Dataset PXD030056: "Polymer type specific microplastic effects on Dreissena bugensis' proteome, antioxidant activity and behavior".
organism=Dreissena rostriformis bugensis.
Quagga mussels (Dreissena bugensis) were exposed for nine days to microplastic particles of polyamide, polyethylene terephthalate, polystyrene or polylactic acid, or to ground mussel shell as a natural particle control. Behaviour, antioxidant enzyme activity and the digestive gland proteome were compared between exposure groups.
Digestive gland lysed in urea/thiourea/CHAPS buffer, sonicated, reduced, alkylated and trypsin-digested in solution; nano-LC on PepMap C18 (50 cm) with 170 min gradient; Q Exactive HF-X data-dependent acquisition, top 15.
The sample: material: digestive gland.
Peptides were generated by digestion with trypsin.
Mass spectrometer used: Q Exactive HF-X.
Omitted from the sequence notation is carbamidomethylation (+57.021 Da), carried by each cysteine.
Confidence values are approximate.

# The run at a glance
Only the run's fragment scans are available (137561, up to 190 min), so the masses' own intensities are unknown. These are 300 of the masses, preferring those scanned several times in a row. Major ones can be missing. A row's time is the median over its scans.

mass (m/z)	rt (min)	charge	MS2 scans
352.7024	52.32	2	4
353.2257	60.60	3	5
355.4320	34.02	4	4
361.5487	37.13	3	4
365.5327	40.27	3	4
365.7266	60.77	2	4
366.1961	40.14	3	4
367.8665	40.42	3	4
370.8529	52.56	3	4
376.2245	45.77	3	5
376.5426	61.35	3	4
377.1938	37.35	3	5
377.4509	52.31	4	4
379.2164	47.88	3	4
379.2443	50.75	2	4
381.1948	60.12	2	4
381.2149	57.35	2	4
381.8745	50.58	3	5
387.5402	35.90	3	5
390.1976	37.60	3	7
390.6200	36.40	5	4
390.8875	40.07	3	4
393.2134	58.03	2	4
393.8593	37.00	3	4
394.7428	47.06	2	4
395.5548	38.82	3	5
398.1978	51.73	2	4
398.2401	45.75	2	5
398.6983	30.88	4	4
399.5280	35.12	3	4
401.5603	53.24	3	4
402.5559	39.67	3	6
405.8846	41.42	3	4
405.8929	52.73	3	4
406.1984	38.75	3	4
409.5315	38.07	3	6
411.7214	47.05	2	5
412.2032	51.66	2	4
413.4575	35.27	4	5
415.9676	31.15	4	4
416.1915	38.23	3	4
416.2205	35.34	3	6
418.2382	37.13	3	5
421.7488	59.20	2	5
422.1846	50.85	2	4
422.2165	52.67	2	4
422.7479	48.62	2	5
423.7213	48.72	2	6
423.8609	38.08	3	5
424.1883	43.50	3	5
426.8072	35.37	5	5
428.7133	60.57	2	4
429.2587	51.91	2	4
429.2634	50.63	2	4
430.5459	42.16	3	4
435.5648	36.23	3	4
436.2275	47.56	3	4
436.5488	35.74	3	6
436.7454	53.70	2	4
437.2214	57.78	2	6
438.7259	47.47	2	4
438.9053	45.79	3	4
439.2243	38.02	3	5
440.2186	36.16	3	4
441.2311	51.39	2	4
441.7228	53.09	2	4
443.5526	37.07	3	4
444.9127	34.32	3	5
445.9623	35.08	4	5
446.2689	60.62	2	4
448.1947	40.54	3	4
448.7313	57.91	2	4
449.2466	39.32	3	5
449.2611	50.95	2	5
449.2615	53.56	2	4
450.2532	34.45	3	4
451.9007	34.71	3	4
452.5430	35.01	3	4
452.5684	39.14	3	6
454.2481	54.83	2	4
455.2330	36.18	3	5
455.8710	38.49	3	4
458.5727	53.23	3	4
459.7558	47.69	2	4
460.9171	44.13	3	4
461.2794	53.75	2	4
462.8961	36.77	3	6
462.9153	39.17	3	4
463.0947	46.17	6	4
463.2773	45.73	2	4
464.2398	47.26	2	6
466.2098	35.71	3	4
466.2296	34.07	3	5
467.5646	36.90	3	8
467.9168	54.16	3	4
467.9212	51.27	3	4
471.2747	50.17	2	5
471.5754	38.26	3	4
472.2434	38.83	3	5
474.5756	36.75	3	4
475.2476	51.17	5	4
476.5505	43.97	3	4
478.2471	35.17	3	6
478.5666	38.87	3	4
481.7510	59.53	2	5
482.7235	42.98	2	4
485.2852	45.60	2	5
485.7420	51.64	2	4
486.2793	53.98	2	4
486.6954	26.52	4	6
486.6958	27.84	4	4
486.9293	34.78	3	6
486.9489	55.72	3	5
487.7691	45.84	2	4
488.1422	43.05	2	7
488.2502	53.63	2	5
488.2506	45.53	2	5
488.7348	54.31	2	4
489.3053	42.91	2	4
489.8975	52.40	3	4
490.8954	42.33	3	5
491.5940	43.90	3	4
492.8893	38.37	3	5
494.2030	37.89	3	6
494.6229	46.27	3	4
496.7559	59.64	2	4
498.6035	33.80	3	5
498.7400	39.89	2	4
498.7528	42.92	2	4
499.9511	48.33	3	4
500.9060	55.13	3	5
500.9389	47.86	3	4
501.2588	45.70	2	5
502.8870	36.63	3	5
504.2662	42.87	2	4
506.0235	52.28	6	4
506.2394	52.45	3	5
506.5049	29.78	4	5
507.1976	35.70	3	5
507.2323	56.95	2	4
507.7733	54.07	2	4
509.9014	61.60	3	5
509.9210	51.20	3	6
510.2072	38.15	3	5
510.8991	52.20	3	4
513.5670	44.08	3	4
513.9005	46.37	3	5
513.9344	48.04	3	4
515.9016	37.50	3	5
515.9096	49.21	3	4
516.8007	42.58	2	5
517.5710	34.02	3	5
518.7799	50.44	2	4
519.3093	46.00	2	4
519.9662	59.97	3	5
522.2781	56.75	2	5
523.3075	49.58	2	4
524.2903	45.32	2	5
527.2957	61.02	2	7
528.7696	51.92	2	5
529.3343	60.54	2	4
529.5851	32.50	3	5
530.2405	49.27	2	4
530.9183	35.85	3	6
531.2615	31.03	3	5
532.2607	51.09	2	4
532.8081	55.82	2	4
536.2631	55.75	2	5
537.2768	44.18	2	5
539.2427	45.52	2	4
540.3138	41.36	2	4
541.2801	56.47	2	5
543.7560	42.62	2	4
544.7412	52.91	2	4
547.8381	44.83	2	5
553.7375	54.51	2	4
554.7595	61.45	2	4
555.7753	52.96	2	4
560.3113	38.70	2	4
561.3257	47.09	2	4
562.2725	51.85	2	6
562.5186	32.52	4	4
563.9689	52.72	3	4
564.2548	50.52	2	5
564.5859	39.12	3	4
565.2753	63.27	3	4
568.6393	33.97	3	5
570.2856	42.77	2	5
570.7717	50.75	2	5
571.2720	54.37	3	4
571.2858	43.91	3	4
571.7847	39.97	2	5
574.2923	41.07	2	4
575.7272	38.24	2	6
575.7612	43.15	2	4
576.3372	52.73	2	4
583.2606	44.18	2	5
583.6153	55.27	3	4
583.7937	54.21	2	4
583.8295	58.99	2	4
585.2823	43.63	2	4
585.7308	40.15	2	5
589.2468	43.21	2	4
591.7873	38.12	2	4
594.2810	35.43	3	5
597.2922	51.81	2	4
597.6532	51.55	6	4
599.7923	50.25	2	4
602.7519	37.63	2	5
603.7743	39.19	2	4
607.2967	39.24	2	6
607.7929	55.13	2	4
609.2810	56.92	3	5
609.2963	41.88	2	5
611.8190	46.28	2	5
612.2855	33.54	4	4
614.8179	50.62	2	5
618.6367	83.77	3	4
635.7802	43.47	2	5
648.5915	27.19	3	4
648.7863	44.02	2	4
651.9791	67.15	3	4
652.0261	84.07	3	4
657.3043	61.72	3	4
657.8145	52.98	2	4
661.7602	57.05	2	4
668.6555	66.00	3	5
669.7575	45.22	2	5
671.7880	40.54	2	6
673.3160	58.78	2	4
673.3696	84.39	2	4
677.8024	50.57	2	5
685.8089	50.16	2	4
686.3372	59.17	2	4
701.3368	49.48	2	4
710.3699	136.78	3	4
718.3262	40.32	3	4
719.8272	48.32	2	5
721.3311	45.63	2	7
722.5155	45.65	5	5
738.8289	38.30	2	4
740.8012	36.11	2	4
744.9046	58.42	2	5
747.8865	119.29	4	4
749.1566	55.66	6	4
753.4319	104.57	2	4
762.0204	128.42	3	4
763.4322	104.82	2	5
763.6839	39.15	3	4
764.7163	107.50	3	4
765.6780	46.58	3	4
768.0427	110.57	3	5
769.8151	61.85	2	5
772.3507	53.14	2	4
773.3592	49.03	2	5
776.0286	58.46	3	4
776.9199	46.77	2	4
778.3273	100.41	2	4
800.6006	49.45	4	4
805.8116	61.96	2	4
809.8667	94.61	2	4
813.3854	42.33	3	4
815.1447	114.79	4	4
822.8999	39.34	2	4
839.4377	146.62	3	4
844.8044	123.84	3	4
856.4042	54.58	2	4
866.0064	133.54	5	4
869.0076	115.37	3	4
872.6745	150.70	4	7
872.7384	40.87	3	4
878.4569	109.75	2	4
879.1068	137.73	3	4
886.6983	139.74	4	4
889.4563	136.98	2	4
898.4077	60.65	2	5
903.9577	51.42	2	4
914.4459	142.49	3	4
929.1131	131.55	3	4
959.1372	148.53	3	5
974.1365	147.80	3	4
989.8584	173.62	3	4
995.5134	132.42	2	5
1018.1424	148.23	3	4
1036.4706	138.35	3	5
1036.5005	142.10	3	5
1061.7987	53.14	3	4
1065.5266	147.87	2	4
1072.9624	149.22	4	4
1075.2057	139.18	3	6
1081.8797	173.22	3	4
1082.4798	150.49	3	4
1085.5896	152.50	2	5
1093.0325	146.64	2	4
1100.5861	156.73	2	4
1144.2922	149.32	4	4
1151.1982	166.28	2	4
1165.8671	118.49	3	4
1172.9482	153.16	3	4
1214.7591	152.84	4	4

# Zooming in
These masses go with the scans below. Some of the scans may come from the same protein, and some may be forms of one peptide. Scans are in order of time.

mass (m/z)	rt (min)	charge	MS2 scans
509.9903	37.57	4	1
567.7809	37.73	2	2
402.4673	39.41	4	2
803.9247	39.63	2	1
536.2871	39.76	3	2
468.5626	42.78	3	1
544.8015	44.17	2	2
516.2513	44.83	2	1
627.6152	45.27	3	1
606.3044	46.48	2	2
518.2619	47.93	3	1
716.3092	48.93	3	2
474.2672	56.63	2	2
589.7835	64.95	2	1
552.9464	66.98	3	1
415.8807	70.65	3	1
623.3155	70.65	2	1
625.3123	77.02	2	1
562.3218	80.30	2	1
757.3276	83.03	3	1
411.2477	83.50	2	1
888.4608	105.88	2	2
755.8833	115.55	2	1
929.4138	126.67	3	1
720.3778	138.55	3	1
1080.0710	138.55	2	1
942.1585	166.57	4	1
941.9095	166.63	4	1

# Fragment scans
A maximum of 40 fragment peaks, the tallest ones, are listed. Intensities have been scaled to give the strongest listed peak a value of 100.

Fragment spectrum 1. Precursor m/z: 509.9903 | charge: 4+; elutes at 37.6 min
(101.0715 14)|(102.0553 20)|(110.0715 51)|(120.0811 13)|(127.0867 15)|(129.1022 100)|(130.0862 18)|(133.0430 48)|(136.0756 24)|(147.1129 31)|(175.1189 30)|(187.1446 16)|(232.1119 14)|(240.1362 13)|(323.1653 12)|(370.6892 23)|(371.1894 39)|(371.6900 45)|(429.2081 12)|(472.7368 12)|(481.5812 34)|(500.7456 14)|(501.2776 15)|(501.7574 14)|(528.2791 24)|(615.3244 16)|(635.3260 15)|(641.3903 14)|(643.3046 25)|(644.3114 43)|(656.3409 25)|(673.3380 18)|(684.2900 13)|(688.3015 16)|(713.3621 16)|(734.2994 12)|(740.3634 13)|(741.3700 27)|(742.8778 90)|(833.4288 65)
Proposed peptides:
- KGDQVCVECQPTSMNKR (confidence 90%)
Interpreted peaks: 101.0715 imm. Q, 102.0553 imm. E, 133.0430 imm. C(cam), 175.1189 y1, 429.2081 b4, 472.7368 y8-17^2+, 528.2791 b5, 635.3260 y5, 688.3015 b6, 833.4288 y7

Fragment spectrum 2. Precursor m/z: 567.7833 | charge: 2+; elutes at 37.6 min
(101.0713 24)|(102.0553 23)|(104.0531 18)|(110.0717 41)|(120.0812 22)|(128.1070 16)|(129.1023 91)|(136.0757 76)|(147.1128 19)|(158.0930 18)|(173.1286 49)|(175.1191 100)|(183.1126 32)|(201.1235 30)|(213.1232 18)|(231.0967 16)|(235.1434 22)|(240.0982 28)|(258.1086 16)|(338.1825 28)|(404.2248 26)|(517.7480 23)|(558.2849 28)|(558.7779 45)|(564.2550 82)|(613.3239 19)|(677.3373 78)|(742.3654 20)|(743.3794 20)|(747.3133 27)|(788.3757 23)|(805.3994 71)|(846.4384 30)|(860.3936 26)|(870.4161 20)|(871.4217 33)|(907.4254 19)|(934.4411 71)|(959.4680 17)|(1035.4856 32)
Proposed peptides:
- VTEQLCTQR (confidence 99%)
Interpreted peaks: 101.0713 imm. Q, 102.0553 imm. E, 158.0930 y1-17, 173.1286 a2, 175.1191 y1, 183.1126 b2-18, 201.1235 b2, 231.0967 internal TE, 240.0982 internal EQ-18, 258.1086 internal EQ, 404.2248 y3, 558.7779 p-18^2+, 564.2550 y4, 677.3373 y5, 788.3757 y6-17, 805.3994 y6, 934.4411 y7, 1035.4856 y8

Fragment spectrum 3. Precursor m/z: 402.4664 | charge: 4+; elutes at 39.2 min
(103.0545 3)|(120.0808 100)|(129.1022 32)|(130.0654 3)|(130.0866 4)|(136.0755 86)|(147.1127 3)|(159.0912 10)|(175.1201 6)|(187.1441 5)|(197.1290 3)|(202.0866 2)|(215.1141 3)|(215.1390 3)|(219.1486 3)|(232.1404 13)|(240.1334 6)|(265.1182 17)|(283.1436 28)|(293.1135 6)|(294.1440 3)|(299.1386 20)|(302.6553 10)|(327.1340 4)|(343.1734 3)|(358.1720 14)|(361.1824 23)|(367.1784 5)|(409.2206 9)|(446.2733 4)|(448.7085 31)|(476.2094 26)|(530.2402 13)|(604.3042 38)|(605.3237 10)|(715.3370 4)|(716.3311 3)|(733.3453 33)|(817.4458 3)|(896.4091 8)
Proposed peptides:
- TTLEEGKKDPVAYR (confidence 60%)
- another sequence or form (confidence 40%)
Interpreted peaks: 136.0755 imm. Y, 175.1201 y1, 409.2206 y3

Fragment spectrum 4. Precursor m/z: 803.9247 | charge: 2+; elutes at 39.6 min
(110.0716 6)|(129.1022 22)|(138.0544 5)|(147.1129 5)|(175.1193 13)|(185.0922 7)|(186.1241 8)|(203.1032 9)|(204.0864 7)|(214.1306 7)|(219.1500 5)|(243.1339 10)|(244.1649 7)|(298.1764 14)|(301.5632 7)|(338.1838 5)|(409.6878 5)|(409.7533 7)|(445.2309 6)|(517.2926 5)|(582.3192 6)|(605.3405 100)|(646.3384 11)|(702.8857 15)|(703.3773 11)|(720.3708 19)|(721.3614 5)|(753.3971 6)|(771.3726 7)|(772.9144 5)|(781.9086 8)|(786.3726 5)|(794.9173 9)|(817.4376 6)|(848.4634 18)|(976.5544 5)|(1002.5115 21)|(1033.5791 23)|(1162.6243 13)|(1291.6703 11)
Proposed peptides:
- TTLEEGKKDPVAYR (confidence 99%)
Interpreted peaks: 175.1193 y1, 185.0922 b2-18, 186.1241 internal GK, 203.1032 b2, 243.1339 internal LE, 298.1764 b3-18, 338.1838 y2, 445.2309 b4, 517.2926 y9^2+, 605.3405 y5, 646.3384 y11^2+, 702.8857 y12^2+, 720.3708 y6, 753.3971 y13^2+, 794.9173 p-18^2+, 848.4634 y7, 976.5544 y8, 1002.5115 b9, 1033.5791 y9, 1162.6243 y10, 1291.6703 y11

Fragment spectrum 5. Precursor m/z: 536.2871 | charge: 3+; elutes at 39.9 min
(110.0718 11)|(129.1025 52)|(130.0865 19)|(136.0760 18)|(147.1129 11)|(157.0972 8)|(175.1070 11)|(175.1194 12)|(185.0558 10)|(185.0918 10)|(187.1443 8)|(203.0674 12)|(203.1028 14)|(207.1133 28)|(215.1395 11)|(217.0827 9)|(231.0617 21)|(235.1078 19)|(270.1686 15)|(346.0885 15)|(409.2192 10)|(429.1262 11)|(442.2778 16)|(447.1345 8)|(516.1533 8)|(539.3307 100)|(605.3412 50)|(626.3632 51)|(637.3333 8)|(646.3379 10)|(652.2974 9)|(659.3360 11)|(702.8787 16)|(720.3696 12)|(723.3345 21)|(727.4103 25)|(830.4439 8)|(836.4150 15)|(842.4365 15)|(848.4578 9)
The same neutral mass as scan 4, in a different charge state and at about the same time. Recurring here: that scan's b2, y1, y5, y6, y7, y11^2+ and y12^2+.
Proposed peptides:
- TTLEEGKKDPVAYR (confidence 99%)
Interpreted peaks: 136.0760 imm. Y, 175.1070 a2, 175.1194 y1, 185.0918 b2-18, 203.1028 b2, 409.2192 y3, 605.3412 y5, 637.3333 y11-18^2+, 646.3379 y11^2+, 702.8787 y12^2+, 720.3696 y6, 848.4578 y7

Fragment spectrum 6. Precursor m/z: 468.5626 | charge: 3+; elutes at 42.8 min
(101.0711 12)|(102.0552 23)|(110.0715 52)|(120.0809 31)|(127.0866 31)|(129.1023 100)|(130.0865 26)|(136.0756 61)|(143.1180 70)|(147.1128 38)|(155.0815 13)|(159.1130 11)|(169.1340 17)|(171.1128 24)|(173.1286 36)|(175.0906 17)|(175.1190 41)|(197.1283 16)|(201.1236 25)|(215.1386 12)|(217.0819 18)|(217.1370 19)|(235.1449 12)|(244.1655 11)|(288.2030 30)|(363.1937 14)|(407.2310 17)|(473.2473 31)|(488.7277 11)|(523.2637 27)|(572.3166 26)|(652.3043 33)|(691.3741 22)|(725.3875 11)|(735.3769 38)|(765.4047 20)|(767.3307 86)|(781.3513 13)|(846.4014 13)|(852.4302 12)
Proposed peptides:
- VSEAYSPQHDIR with an M+2 precursor (confidence 55%)
- MDQHLQYFPPK (confidence 5%)
- another sequence or form (confidence 40%)
Interpreted peaks for the leading candidate: 101.0711 imm. Q, 102.0552 imm. E, 110.0715 imm. H, 136.0756 imm. Y, 159.1130 a2, 175.1190 y1, 288.2030 y2, 523.2637 y4-17, 765.4047 y6, 852.4302 y7

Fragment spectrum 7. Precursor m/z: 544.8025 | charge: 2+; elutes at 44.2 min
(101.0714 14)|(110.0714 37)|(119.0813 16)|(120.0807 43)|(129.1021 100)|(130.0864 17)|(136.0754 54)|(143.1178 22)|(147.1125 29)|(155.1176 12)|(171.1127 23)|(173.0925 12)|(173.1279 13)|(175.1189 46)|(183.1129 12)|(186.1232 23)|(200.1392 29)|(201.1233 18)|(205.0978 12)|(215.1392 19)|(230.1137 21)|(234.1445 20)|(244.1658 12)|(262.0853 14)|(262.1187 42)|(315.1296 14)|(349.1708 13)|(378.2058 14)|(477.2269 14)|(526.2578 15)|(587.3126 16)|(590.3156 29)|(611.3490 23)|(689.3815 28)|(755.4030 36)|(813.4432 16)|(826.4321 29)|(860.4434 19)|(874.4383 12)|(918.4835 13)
Proposed peptides:
- VATQVLQDSK (confidence 99%)
Interpreted peaks: 101.0714 imm. Q, 129.1021 y1-18, 130.0864 y1-17, 143.1178 a2, 147.1125 y1, 171.1127 b2, 234.1445 y2, 244.1658 a3, 349.1708 y3, 477.2269 y4, 590.3156 y5, 689.3815 y6, 918.4835 y8

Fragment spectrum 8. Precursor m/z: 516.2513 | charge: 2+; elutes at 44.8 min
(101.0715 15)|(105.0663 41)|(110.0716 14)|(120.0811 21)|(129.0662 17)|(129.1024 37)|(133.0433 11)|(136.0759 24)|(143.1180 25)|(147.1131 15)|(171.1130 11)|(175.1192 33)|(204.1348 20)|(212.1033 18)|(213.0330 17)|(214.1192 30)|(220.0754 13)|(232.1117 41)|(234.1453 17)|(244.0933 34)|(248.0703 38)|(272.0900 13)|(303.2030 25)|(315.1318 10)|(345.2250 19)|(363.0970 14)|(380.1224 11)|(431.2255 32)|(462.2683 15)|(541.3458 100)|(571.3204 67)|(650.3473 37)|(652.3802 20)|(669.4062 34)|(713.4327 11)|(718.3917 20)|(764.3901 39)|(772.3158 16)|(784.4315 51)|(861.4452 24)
Proposed peptides:
- SCDQPVGLR (confidence 99%)
Interpreted peaks: 101.0715 imm. Q, 133.0433 imm. C(cam), 175.1192 y1, 220.0754 a2, 248.0703 b2, 345.2250 y3, 363.0970 b3, 541.3458 y5, 652.3802 y6-17, 669.4062 y6, 784.4315 y7

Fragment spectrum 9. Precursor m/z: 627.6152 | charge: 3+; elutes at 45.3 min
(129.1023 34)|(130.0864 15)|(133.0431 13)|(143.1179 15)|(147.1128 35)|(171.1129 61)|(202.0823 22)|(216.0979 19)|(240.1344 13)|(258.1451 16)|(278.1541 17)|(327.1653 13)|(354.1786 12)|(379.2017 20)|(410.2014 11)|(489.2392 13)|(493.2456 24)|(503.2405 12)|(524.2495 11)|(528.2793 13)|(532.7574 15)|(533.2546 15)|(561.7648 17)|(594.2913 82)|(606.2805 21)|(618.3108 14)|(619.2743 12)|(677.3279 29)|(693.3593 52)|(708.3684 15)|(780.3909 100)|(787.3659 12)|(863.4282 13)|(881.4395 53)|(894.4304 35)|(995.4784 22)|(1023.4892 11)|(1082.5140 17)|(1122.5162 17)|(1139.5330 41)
Proposed peptides:
- KGDQVCVECQPTSMNK (confidence 90%)
Interpreted peaks: 129.1023 y1-18, 130.0864 y1-17, 133.0431 imm. C(cam), 147.1128 y1, 528.2793 b5, 677.3279 y6, 787.3659 b7

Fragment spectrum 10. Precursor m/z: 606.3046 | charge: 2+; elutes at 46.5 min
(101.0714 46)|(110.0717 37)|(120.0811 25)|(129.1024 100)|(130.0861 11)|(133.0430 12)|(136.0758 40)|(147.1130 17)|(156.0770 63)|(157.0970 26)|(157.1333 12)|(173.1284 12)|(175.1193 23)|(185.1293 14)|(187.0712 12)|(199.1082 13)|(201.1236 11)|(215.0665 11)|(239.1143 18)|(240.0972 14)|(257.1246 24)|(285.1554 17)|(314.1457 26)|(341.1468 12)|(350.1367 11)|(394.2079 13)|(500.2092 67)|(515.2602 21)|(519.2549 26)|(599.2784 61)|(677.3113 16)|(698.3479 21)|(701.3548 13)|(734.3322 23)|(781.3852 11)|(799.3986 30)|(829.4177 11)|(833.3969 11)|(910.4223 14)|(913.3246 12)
Proposed peptides: no peptide assigned

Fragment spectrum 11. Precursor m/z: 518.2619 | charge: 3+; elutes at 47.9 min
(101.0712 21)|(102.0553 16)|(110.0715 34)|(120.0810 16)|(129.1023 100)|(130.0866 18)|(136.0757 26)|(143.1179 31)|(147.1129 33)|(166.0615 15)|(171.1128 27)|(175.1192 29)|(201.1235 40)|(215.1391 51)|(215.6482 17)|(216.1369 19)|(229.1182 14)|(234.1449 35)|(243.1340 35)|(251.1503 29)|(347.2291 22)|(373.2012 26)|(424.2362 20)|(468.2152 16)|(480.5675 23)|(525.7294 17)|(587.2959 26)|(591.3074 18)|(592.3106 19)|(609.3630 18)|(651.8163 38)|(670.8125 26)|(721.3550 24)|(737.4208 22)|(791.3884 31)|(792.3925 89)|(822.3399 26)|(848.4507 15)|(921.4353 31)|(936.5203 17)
Proposed peptides: not identified

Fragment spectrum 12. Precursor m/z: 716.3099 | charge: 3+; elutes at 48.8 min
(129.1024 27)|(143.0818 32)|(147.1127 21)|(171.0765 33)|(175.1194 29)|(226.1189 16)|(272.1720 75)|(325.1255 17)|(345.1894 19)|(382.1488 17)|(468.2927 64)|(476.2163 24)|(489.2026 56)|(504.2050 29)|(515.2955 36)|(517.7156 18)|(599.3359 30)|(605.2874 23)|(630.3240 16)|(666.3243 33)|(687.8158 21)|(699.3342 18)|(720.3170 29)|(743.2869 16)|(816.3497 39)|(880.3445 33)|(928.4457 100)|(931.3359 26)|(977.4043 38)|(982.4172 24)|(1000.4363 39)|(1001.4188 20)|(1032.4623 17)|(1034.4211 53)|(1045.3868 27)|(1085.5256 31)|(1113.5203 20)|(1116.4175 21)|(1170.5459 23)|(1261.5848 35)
Proposed peptides:
- AS[+27.9949]DADKEAPSIGPCDGSEGQK (confidence 35%)
- another sequence or form (confidence 65%)
Interpreted peaks: 129.1024 y1-18, 147.1127 y1, 489.2026 y9^2+, 517.7156 y10^2+, 605.2874 y6, 720.3170 y7, 816.3497 b8, 880.3445 y8, 977.4043 y9, 982.4172 b10-18, 1000.4363 b10, 1034.4211 y10, 1113.5203 b11, 1170.5459 b12

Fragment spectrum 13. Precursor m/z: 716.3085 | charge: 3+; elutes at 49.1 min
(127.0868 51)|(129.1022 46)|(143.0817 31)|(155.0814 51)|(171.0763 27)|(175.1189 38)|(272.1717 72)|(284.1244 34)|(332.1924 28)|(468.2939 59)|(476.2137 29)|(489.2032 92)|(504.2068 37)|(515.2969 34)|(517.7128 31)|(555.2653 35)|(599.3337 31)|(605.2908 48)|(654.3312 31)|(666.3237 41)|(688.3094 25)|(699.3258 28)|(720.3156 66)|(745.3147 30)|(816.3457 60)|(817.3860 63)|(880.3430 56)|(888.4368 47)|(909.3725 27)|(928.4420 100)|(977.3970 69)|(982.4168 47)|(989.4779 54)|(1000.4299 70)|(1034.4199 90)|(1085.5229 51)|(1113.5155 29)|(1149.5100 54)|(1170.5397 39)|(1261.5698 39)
Proposed peptides:
- AS[+27.9949]DADKEAPSIGPCDGSEGQK (confidence 35%)
- another sequence or form (confidence 65%)
Interpreted peaks: 129.1022 y1-18, 332.1924 y3, 489.2032 y9^2+, 517.7128 y10^2+, 605.2908 y6, 720.3156 y7, 745.3147 b7, 816.3457 b8, 880.3430 y8, 977.3970 y9, 982.4168 b10-18, 1000.4299 b10, 1034.4199 y10, 1113.5155 b11, 1170.5397 b12

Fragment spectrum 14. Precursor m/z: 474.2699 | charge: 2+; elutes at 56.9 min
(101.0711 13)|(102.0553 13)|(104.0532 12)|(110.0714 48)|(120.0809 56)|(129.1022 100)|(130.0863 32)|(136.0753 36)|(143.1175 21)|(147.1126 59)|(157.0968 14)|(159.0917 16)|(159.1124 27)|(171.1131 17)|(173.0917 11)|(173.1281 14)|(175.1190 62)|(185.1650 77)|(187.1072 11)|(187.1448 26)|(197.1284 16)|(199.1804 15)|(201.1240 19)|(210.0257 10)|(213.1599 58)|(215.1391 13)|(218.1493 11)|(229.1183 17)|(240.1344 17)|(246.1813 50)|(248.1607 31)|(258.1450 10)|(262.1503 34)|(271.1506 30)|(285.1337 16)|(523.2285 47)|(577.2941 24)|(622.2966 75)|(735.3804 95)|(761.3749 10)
Proposed peptides:
- VLIVTCSR (confidence 90%)
Interpreted peaks: 175.1190 y1, 185.1650 a2, 213.1599 b2, 262.1503 y2, 523.2285 y4, 622.2966 y5, 735.3804 y6

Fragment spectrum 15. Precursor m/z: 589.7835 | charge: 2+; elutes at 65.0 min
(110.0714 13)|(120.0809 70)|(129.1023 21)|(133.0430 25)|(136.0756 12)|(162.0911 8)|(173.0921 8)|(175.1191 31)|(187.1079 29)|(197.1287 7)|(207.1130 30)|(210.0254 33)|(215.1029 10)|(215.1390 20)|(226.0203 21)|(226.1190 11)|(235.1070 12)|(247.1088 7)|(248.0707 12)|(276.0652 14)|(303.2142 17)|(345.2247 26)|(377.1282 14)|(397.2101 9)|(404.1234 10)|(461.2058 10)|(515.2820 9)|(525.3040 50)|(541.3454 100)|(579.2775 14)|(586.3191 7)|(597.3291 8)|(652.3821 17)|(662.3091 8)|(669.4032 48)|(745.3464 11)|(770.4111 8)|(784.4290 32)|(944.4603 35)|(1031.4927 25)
Relative to scan 8, this peptide measures about 147.06 Da heavier. Shared peaks include scan 8's y1, y3, y5, y6 and y7.
Proposed peptides:
- FSCDQPVGLR (confidence 99%)
Interpreted peaks: 120.0809 imm. F, 133.0430 imm. C(cam), 175.1191 y1, 197.1287 internal PV, 207.1130 a2, 226.1190 internal QP, 235.1070 b2, 248.0707 internal SC, 276.0652 internal CD, 345.2247 y3, 377.1282 b3-18, 404.1234 internal CDQ, 541.3454 y5, 652.3821 y6-17, 669.4032 y6, 784.4290 y7, 944.4603 y8, 1031.4927 y9

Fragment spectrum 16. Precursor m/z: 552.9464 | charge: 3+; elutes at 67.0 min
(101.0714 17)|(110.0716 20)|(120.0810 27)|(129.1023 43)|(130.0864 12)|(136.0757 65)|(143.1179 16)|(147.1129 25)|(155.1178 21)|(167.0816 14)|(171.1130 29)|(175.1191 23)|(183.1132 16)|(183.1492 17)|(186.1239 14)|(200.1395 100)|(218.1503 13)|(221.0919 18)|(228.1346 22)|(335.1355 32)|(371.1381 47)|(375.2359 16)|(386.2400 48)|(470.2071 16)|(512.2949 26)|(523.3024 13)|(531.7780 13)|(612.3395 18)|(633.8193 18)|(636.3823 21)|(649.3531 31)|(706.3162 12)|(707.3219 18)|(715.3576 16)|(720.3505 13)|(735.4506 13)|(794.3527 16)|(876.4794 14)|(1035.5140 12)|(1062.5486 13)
Proposed peptides:
- NIYGFGENIHHSLR (confidence 99%)
Interpreted peaks: 110.0716 imm. H, 120.0810 imm. F, 136.0757 imm. Y, 175.1191 y1, 200.1395 a2, 221.0919 internal YG, 228.1346 b2, 375.2359 y3, 512.2949 y4, 531.7780 y9^2+, 633.8193 y11^2+, 649.3531 y5, 715.3576 y12^2+, 876.4794 y7, 1062.5486 y9

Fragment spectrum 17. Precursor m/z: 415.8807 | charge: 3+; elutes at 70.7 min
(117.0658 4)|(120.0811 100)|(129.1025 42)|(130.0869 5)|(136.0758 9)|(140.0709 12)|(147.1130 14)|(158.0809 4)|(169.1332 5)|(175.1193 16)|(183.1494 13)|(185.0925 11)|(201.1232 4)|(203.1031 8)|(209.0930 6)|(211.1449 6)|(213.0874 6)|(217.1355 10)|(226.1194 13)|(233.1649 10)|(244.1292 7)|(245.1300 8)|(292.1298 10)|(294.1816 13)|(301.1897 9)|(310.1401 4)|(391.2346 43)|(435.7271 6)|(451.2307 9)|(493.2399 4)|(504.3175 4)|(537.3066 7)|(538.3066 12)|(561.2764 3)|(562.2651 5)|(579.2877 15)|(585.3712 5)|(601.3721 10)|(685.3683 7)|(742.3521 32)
Proposed peptides:
- FLDKYQFER (confidence 99%)
Interpreted peaks: 120.0811 imm. F, 136.0758 imm. Y, 175.1193 y1, 226.1194 y3^2+, 233.1649 a2, 244.1292 b4-17^2+, 292.1298 internal YQ, 435.7271 y6^2+, 451.2307 y3, 493.2399 y7^2+, 561.2764 y4-18, 562.2651 y4-17, 579.2877 y4, 742.3521 y5

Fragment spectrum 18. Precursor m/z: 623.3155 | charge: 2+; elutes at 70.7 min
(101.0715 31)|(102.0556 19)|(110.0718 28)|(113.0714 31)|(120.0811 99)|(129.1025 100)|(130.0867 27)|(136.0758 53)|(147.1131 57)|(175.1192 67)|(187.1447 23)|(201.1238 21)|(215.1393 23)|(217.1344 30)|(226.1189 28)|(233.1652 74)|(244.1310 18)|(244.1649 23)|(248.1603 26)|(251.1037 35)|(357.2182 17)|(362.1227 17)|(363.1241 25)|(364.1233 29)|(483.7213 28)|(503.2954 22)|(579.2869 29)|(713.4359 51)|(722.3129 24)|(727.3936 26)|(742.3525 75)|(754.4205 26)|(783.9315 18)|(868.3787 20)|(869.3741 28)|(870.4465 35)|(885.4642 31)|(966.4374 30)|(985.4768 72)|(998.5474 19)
The same neutral mass as scan 17, at another charge and at about the same time. Recurring here: scan 17's y1, y4 and y5.
Proposed peptides:
- FLDKYQFER (confidence 99%)
Interpreted peaks: 101.0715 imm. Q, 102.0556 imm. E, 120.0811 imm. F, 136.0758 imm. Y, 175.1192 y1, 233.1652 a2, 244.1310 b4-17^2+, 579.2869 y4, 742.3525 y5, 870.4465 y6, 985.4768 y7

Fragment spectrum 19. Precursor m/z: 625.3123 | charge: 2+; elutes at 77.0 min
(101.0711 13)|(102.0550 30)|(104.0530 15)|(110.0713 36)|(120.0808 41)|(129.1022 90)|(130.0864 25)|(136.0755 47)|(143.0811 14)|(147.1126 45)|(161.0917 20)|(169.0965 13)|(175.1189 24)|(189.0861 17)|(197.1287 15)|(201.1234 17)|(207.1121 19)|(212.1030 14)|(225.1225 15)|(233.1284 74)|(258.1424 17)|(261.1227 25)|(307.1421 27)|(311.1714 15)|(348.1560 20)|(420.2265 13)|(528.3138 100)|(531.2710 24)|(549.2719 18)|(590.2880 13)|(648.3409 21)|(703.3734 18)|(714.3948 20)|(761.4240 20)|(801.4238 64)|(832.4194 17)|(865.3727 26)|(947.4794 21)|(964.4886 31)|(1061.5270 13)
Proposed peptides:
- TSPYSWPGGVAK (confidence 99%)
Interpreted peaks: 129.1022 y1-18, 130.0864 y1-17, 136.0755 imm. Y, 147.1126 y1, 161.0917 a2, 189.0861 b2, 201.1234 y2-17, 212.1030 internal PGG, 233.1284 internal PY-28, 258.1424 a3, 261.1227 internal PY, 311.1714 internal PGGV, 348.1560 internal SPY, 528.3138 y6, 531.2710 y10^2+, 714.3948 y7, 801.4238 y8, 964.4886 y9, 1061.5270 y10

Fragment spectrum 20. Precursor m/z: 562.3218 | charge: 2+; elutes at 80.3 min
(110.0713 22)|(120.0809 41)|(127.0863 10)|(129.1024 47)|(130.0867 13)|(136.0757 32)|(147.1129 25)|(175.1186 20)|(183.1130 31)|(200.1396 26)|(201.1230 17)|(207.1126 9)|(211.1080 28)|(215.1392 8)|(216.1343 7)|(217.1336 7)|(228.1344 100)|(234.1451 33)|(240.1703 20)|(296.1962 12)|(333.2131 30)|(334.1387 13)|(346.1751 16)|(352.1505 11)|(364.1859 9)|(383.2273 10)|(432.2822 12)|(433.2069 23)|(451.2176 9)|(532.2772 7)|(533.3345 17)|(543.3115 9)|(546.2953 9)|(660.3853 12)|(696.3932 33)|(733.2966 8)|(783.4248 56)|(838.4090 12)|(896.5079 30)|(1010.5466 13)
Proposed peptides:
- LNLSYTVVSK (confidence 99%)
Interpreted peaks: 129.1024 y1-18, 130.0867 y1-17, 136.0757 imm. Y, 147.1129 y1, 183.1130 internal LS-18, 200.1396 a2, 201.1230 internal LS, 211.1080 b2-17, 216.1343 y2-18, 228.1344 b2, 234.1451 y2, 333.2131 y3, 334.1387 internal SYT-18, 346.1751 internal LSY-18, 352.1505 internal SYT, 364.1859 internal LSY, 432.2822 y4, 451.2176 internal SYTV, 533.3345 y5, 696.3932 y6, 783.4248 y7, 896.5079 y8, 1010.5466 y9

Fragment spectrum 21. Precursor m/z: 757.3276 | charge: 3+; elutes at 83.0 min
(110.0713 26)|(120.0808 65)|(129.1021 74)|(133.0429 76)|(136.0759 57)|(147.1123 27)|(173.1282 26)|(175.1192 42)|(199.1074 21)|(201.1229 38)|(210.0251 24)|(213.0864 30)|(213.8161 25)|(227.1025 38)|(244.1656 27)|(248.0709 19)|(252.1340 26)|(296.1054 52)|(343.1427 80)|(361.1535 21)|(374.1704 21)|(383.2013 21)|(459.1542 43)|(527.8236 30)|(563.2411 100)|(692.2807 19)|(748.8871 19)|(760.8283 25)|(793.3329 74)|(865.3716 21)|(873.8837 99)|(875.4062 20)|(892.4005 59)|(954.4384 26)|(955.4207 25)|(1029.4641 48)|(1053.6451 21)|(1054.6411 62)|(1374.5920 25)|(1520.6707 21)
Proposed peptides:
- LSCYPEFTN[+0.9840]QHVTEPMCR (confidence 70%)
- LSCYPEFTNQ[+0.9840]HVTEPMCR (confidence 25%)
Interpreted peaks for the leading candidate: 110.0713 imm. H, 120.0808 imm. F, 133.0429 imm. C(cam), 136.0759 imm. Y, 173.1282 a2, 175.1192 y1, 199.1074 internal PE-28, 201.1229 b2, 227.1025 internal PE, 248.0709 internal SC, 343.1427 b3-18, 361.1535 b3, 374.1704 internal PEF, 563.2411 y4, 692.2807 y5, 760.8283 y12^2+, 793.3329 y6, 865.3716 y14-17^2+, 873.8837 y14^2+, 892.4005 y7, 955.4207 y15^2+, 1029.4641 y8, 1520.6707 y12

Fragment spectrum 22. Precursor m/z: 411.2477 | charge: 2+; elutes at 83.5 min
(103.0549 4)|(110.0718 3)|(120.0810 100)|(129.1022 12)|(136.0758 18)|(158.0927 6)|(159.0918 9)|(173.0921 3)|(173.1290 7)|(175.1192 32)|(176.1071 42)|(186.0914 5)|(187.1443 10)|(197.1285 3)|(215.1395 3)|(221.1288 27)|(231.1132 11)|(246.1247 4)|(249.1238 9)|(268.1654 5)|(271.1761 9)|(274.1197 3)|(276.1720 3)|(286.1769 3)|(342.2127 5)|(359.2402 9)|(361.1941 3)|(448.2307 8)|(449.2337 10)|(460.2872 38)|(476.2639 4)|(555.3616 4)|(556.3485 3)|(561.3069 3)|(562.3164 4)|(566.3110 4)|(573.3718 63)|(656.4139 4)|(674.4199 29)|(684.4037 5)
Proposed peptides:
- FTLTALR (confidence 99%)
Interpreted peaks: 120.0810 imm. F, 158.0927 y1-17, 173.0921 internal TA, 175.1192 y1, 187.1443 internal TL-28, 197.1285 internal TL-18, 215.1395 internal TL, 221.1288 a2, 231.1132 b2-18, 249.1238 b2, 268.1654 internal LTA-18, 271.1761 y2-17, 286.1769 internal LTA, 342.2127 y3-17, 359.2402 y3, 460.2872 y4, 555.3616 y5-18, 556.3485 y5-17, 573.3718 y5, 656.4139 y6-18, 674.4199 y6

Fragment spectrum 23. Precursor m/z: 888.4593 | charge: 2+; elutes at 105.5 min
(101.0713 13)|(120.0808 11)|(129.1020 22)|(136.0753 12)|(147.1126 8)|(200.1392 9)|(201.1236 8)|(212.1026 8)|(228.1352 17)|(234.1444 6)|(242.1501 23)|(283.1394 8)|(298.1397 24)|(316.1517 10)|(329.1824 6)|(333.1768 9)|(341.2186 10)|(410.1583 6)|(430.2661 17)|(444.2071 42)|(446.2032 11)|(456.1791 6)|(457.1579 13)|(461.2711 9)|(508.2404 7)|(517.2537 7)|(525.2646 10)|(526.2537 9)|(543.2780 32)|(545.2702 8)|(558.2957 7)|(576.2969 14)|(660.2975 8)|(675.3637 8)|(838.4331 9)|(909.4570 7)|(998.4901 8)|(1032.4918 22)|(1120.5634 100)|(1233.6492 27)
Proposed peptides:
- DSLQVIPNAYVDQSVK (confidence 99%)
Interpreted peaks: 101.0713 imm. Q, 129.1020 y1-18, 136.0753 imm. Y, 147.1126 y1, 200.1392 internal QV-28, 201.1236 internal SL, 212.1026 internal PN, 228.1352 internal QV, 242.1501 internal LQ, 283.1394 internal PNA, 298.1397 b3-18, 316.1517 b3, 329.1824 internal SLQ, 341.2186 internal LQV, 444.2071 b4, 446.2032 internal PNAY, 461.2711 y4, 525.2646 b5-18, 526.2537 b5-17, 543.2780 b5, 545.2702 internal PNAYV, 558.2957 y5-18, 576.2969 y5, 660.2975 internal PNAYVD, 675.3637 y6, 838.4331 y7, 909.4570 y8, 1120.5634 y10, 1233.6492 y11

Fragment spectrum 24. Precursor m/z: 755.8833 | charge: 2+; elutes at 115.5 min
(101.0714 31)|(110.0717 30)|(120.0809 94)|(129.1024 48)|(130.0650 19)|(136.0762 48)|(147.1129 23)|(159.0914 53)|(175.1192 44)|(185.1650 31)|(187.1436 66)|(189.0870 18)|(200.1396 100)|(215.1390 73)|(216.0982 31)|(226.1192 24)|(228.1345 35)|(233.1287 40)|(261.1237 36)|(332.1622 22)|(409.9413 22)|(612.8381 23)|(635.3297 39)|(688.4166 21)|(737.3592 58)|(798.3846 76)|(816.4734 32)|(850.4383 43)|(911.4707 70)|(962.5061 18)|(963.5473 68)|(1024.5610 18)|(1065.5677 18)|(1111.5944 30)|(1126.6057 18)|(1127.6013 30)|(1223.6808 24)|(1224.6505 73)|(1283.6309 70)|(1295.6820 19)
Proposed peptides:
- NLGDSLLYAQFNR (confidence 98%)
Interpreted peaks: 101.0714 imm. Q, 120.0809 imm. F, 136.0762 imm. Y, 175.1192 y1, 200.1396 a2, 228.1345 b2, 635.3297 y5, 798.3846 y6, 911.4707 y7, 1024.5610 y8, 1111.5944 y9, 1283.6309 y11

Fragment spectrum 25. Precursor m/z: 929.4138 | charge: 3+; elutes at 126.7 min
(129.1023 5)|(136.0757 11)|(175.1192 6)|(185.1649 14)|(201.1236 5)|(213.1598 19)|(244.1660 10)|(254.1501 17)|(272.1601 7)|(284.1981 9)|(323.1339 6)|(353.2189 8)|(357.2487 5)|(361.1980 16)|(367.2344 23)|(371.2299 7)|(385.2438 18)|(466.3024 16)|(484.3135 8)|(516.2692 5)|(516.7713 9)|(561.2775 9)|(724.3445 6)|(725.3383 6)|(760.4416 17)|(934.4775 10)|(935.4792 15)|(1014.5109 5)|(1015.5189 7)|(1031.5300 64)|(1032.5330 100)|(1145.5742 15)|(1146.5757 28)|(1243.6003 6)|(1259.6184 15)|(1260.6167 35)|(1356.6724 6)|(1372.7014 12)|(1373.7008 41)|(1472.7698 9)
Proposed peptides: not identified
A peptide near this m/z would explain some peaks: IVATVLNNPPLYAEWR [z=2] - 175.1192 y1, 213.1598 b2, 284.1981 b3, 361.1980 y2, 385.2438 b4, 484.3135 b5, 561.2775 y4, 724.3445 y5, 934.4775 y7, 1031.5300 y8, 1145.5742 y9, 1259.6184 y10, 1372.7014 y11

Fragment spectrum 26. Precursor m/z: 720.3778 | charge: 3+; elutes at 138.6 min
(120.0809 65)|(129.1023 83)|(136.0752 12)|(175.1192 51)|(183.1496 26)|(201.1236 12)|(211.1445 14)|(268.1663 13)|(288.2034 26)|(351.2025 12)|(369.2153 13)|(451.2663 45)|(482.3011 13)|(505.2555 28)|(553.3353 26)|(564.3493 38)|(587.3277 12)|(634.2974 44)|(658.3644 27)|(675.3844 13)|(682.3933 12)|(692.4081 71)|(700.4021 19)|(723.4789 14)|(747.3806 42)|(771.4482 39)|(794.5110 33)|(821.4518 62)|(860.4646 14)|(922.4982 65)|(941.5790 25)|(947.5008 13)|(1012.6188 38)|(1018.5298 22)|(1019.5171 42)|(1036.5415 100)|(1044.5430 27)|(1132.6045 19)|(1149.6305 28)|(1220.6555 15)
Proposed peptides:
- VGVTMAQTVIDPSLLEACVR (confidence 90%)
Interpreted peaks: 129.1023 a2, 175.1192 y1, 505.2555 y4, 634.2974 y5, 747.3806 y6, 860.4646 y7, 947.5008 y8, 1044.5430 y9

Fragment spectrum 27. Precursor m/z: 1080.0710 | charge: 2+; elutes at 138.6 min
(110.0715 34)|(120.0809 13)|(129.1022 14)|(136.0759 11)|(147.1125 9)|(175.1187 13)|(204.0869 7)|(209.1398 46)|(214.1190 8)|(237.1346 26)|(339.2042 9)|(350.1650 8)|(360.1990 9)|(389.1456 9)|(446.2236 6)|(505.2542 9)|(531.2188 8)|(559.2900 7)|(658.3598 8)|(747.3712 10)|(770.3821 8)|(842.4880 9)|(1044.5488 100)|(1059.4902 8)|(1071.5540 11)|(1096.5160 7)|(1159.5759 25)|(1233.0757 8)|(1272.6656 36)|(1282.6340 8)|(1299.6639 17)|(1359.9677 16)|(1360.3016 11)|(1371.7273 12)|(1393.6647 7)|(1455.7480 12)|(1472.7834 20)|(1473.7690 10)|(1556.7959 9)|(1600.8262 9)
Same neutral mass as scan 26, in a different charge state and at about the same time. The peaks in common include that scan's y1, y4 and y9.
Proposed peptides:
- VGVTMAQTVIDPSLLEACVR (confidence 90%)
Interpreted peaks: 129.1022 a2, 175.1187 y1, 339.2042 b4-18, 505.2542 y4, 559.2900 b6, 770.3821 b8-18, 1044.5488 y9, 1071.5540 p-17^2+, 1159.5759 y10, 1272.6656 y11, 1282.6340 b13-17, 1299.6639 b13, 1371.7273 y12, 1455.7480 y13-17, 1472.7834 y13, 1600.8262 y14

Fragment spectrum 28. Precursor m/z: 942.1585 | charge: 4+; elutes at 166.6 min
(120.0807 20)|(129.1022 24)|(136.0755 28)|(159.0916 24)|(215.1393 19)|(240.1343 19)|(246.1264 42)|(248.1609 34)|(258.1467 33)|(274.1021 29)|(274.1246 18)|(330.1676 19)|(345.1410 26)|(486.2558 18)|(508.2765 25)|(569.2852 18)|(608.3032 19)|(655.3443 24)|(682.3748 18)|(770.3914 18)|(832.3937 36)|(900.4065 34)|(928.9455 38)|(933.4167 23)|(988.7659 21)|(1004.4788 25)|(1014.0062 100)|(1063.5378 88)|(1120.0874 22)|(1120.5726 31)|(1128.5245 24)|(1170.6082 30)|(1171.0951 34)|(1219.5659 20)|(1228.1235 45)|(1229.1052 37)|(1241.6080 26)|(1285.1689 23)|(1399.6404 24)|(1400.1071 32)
Proposed peptides:
- TGDAWCIYPTYDFTHCLCDSIENISHSLCTK with an M+1 precursor (confidence 45%)
- TGDAWCIYPTYDFTHCLCDSIEN[+0.9840]ISHSLCTK (confidence 10%)
- another sequence or form (confidence 45%)
Interpreted peaks for the leading candidate: 120.0807 imm. F, 129.1022 y1-18, 136.0755 imm. Y, 159.0916 imm. W, 248.1609 y2, 274.1021 b3, 330.1676 internal SIE, 345.1410 b4, 608.3032 y5, 832.3937 y7, 933.4167 y23^3+, 1399.6404 y23^2+

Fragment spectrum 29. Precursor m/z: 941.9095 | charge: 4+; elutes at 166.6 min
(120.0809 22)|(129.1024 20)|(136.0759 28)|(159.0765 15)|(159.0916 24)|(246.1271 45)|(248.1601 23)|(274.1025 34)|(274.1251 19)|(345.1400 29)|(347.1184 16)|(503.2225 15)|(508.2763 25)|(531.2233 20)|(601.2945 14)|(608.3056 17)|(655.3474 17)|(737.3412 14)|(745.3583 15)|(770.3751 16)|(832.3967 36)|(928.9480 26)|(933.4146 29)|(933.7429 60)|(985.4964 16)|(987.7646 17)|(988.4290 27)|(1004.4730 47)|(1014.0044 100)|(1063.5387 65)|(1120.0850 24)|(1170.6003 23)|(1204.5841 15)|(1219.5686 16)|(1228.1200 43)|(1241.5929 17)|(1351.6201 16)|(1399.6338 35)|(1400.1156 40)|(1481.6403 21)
Proposed peptides:
- TGDAWCIYPTYDFTHCLCDSIENISHSLCTK (confidence 90%)
Interpreted peaks: 120.0809 imm. F, 129.1024 y1-18, 136.0759 imm. Y, 159.0765 b2, 159.0916 imm. W, 248.1601 y2, 274.1025 b3, 345.1400 b4, 503.2225 a5, 531.2233 b5, 608.3056 y5, 745.3583 y6, 832.3967 y7, 933.4146 y23^3+, 933.7429 y23^3+ isotope, 987.7646 y24^3+

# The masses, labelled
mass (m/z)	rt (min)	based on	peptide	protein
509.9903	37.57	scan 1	KGDQVCVECQPTSMNKR	SMB domain-containing protein (A0A9D4S179)
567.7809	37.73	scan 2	VTEQLCTQR	Maltase (A0A9D3Y8W0)
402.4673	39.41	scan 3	TTLEEGKKDPVAYR (uncertain)	Probable glutamine--tRNA ligase (A0A9D4GSU7), if the peptide is right
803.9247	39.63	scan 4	TTLEEGKKDPVAYR	Probable glutamine--tRNA ligase (A0A9D4GSU7)
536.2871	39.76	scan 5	TTLEEGKKDPVAYR	Probable glutamine--tRNA ligase (A0A9D4GSU7)
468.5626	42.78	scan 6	VSEAYSPQHDIR with an M+2 precursor (uncertain)	SMB domain-containing protein (A0A9D4S179), if the peptide is right
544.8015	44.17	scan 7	VATQVLQDSK	Myosin motor domain-containing protein (A0A9D4MHX9)
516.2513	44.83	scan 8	SCDQPVGLR	Probable glutamine--tRNA ligase (A0A9D4GSU7)
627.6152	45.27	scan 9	KGDQVCVECQPTSMNK	SMB domain-containing protein (A0A9D4S179)
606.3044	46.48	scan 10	unknown	-
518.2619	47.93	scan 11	unknown	-
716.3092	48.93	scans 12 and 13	AS[+27.9949]DADKEAPSIGPCDGSEGQK (only a guess)	Polypeptide N-acetylgalactosaminyltransferase (A0A9D4RUV0), if the peptide is right
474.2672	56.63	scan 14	VLIVTCSR	Polypeptide N-acetylgalactosaminyltransferase (A0A9D4RUV0)
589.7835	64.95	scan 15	FSCDQPVGLR	Probable glutamine--tRNA ligase (A0A9D4GSU7)
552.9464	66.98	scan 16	NIYGFGENIHHSLR	Maltase (A0A9D3Y8W0)
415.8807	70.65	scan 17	FLDKYQFER	Probable glutamine--tRNA ligase (A0A9D4GSU7)
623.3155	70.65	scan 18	FLDKYQFER	Probable glutamine--tRNA ligase (A0A9D4GSU7)
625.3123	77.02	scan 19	TSPYSWPGGVAK	Polypeptide N-acetylgalactosaminyltransferase (A0A9D4RUV0)
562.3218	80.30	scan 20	LNLSYTVVSK	Probable glutamine--tRNA ligase (A0A9D4GSU7)
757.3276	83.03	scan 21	LSCYPEFTN[+0.9840]QHVTEPMCR (site uncertain)	Maltase (A0A9D3Y8W0)
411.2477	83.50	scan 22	FTLTALR	Probable glutamine--tRNA ligase (A0A9D4GSU7)
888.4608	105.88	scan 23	DSLQVIPNAYVDQSVK	Probable glutamine--tRNA ligase (A0A9D4GSU7)
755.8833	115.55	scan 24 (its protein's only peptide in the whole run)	NLGDSLLYAQFNR	Uncharacterized protein (A0A9D4R6A6) (rests on one peptide)
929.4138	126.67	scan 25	unknown	-
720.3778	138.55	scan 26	VGVTMAQTVIDPSLLEACVR	Probable glutamine--tRNA ligase (A0A9D4GSU7)
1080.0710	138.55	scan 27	VGVTMAQTVIDPSLLEACVR	Probable glutamine--tRNA ligase (A0A9D4GSU7)
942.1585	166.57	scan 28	TGDAWCIYPTYDFTHCLCDSIENISHSLCTK with an M+1 precursor (only a guess)	Probable glutamine--tRNA ligase (A0A9D4GSU7), if the peptide is right
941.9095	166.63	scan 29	TGDAWCIYPTYDFTHCLCDSIENISHSLCTK	Probable glutamine--tRNA ligase (A0A9D4GSU7)

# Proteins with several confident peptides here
- Scans 1 and 9: 2 peptides of SMB domain-containing protein (DPMN_010738, A0A9D4S179, Dreissena polymorpha). These scans cover residues 220-236 of its 286 residues. Scan 6 may belong here too.
- Scans 2, 16 and 21: 3 peptides of Maltase (DPMN_083432, A0A9D3Y8W0, Dreissena polymorpha). These scans cover residues 1033-1041, 1190-1203 and 1937-1954 of its 2752 residues.
- Scans 4, 5, 8, 15, 17, 18, 20, 22, 23, 26, 27 and 29: 9 peptides of Probable glutamine--tRNA ligase (DPMN_121065, A0A9D4GSU7, Dreissena polymorpha). These scans cover residues 413-426, 435-465, 494-503, 524-530, 546-565, 637-646, 725-740 and 744-752 of its 782 residues. Scans 3 and 28 may belong here too.
- Scans 14 and 19: 2 peptides of Polypeptide N-acetylgalactosaminyltransferase (DPMN_003519, A0A9D4RUV0, Dreissena polymorpha). These scans cover residues 353-360 and 368-379 of its 574 residues. Scans 12 and 13 may belong here too.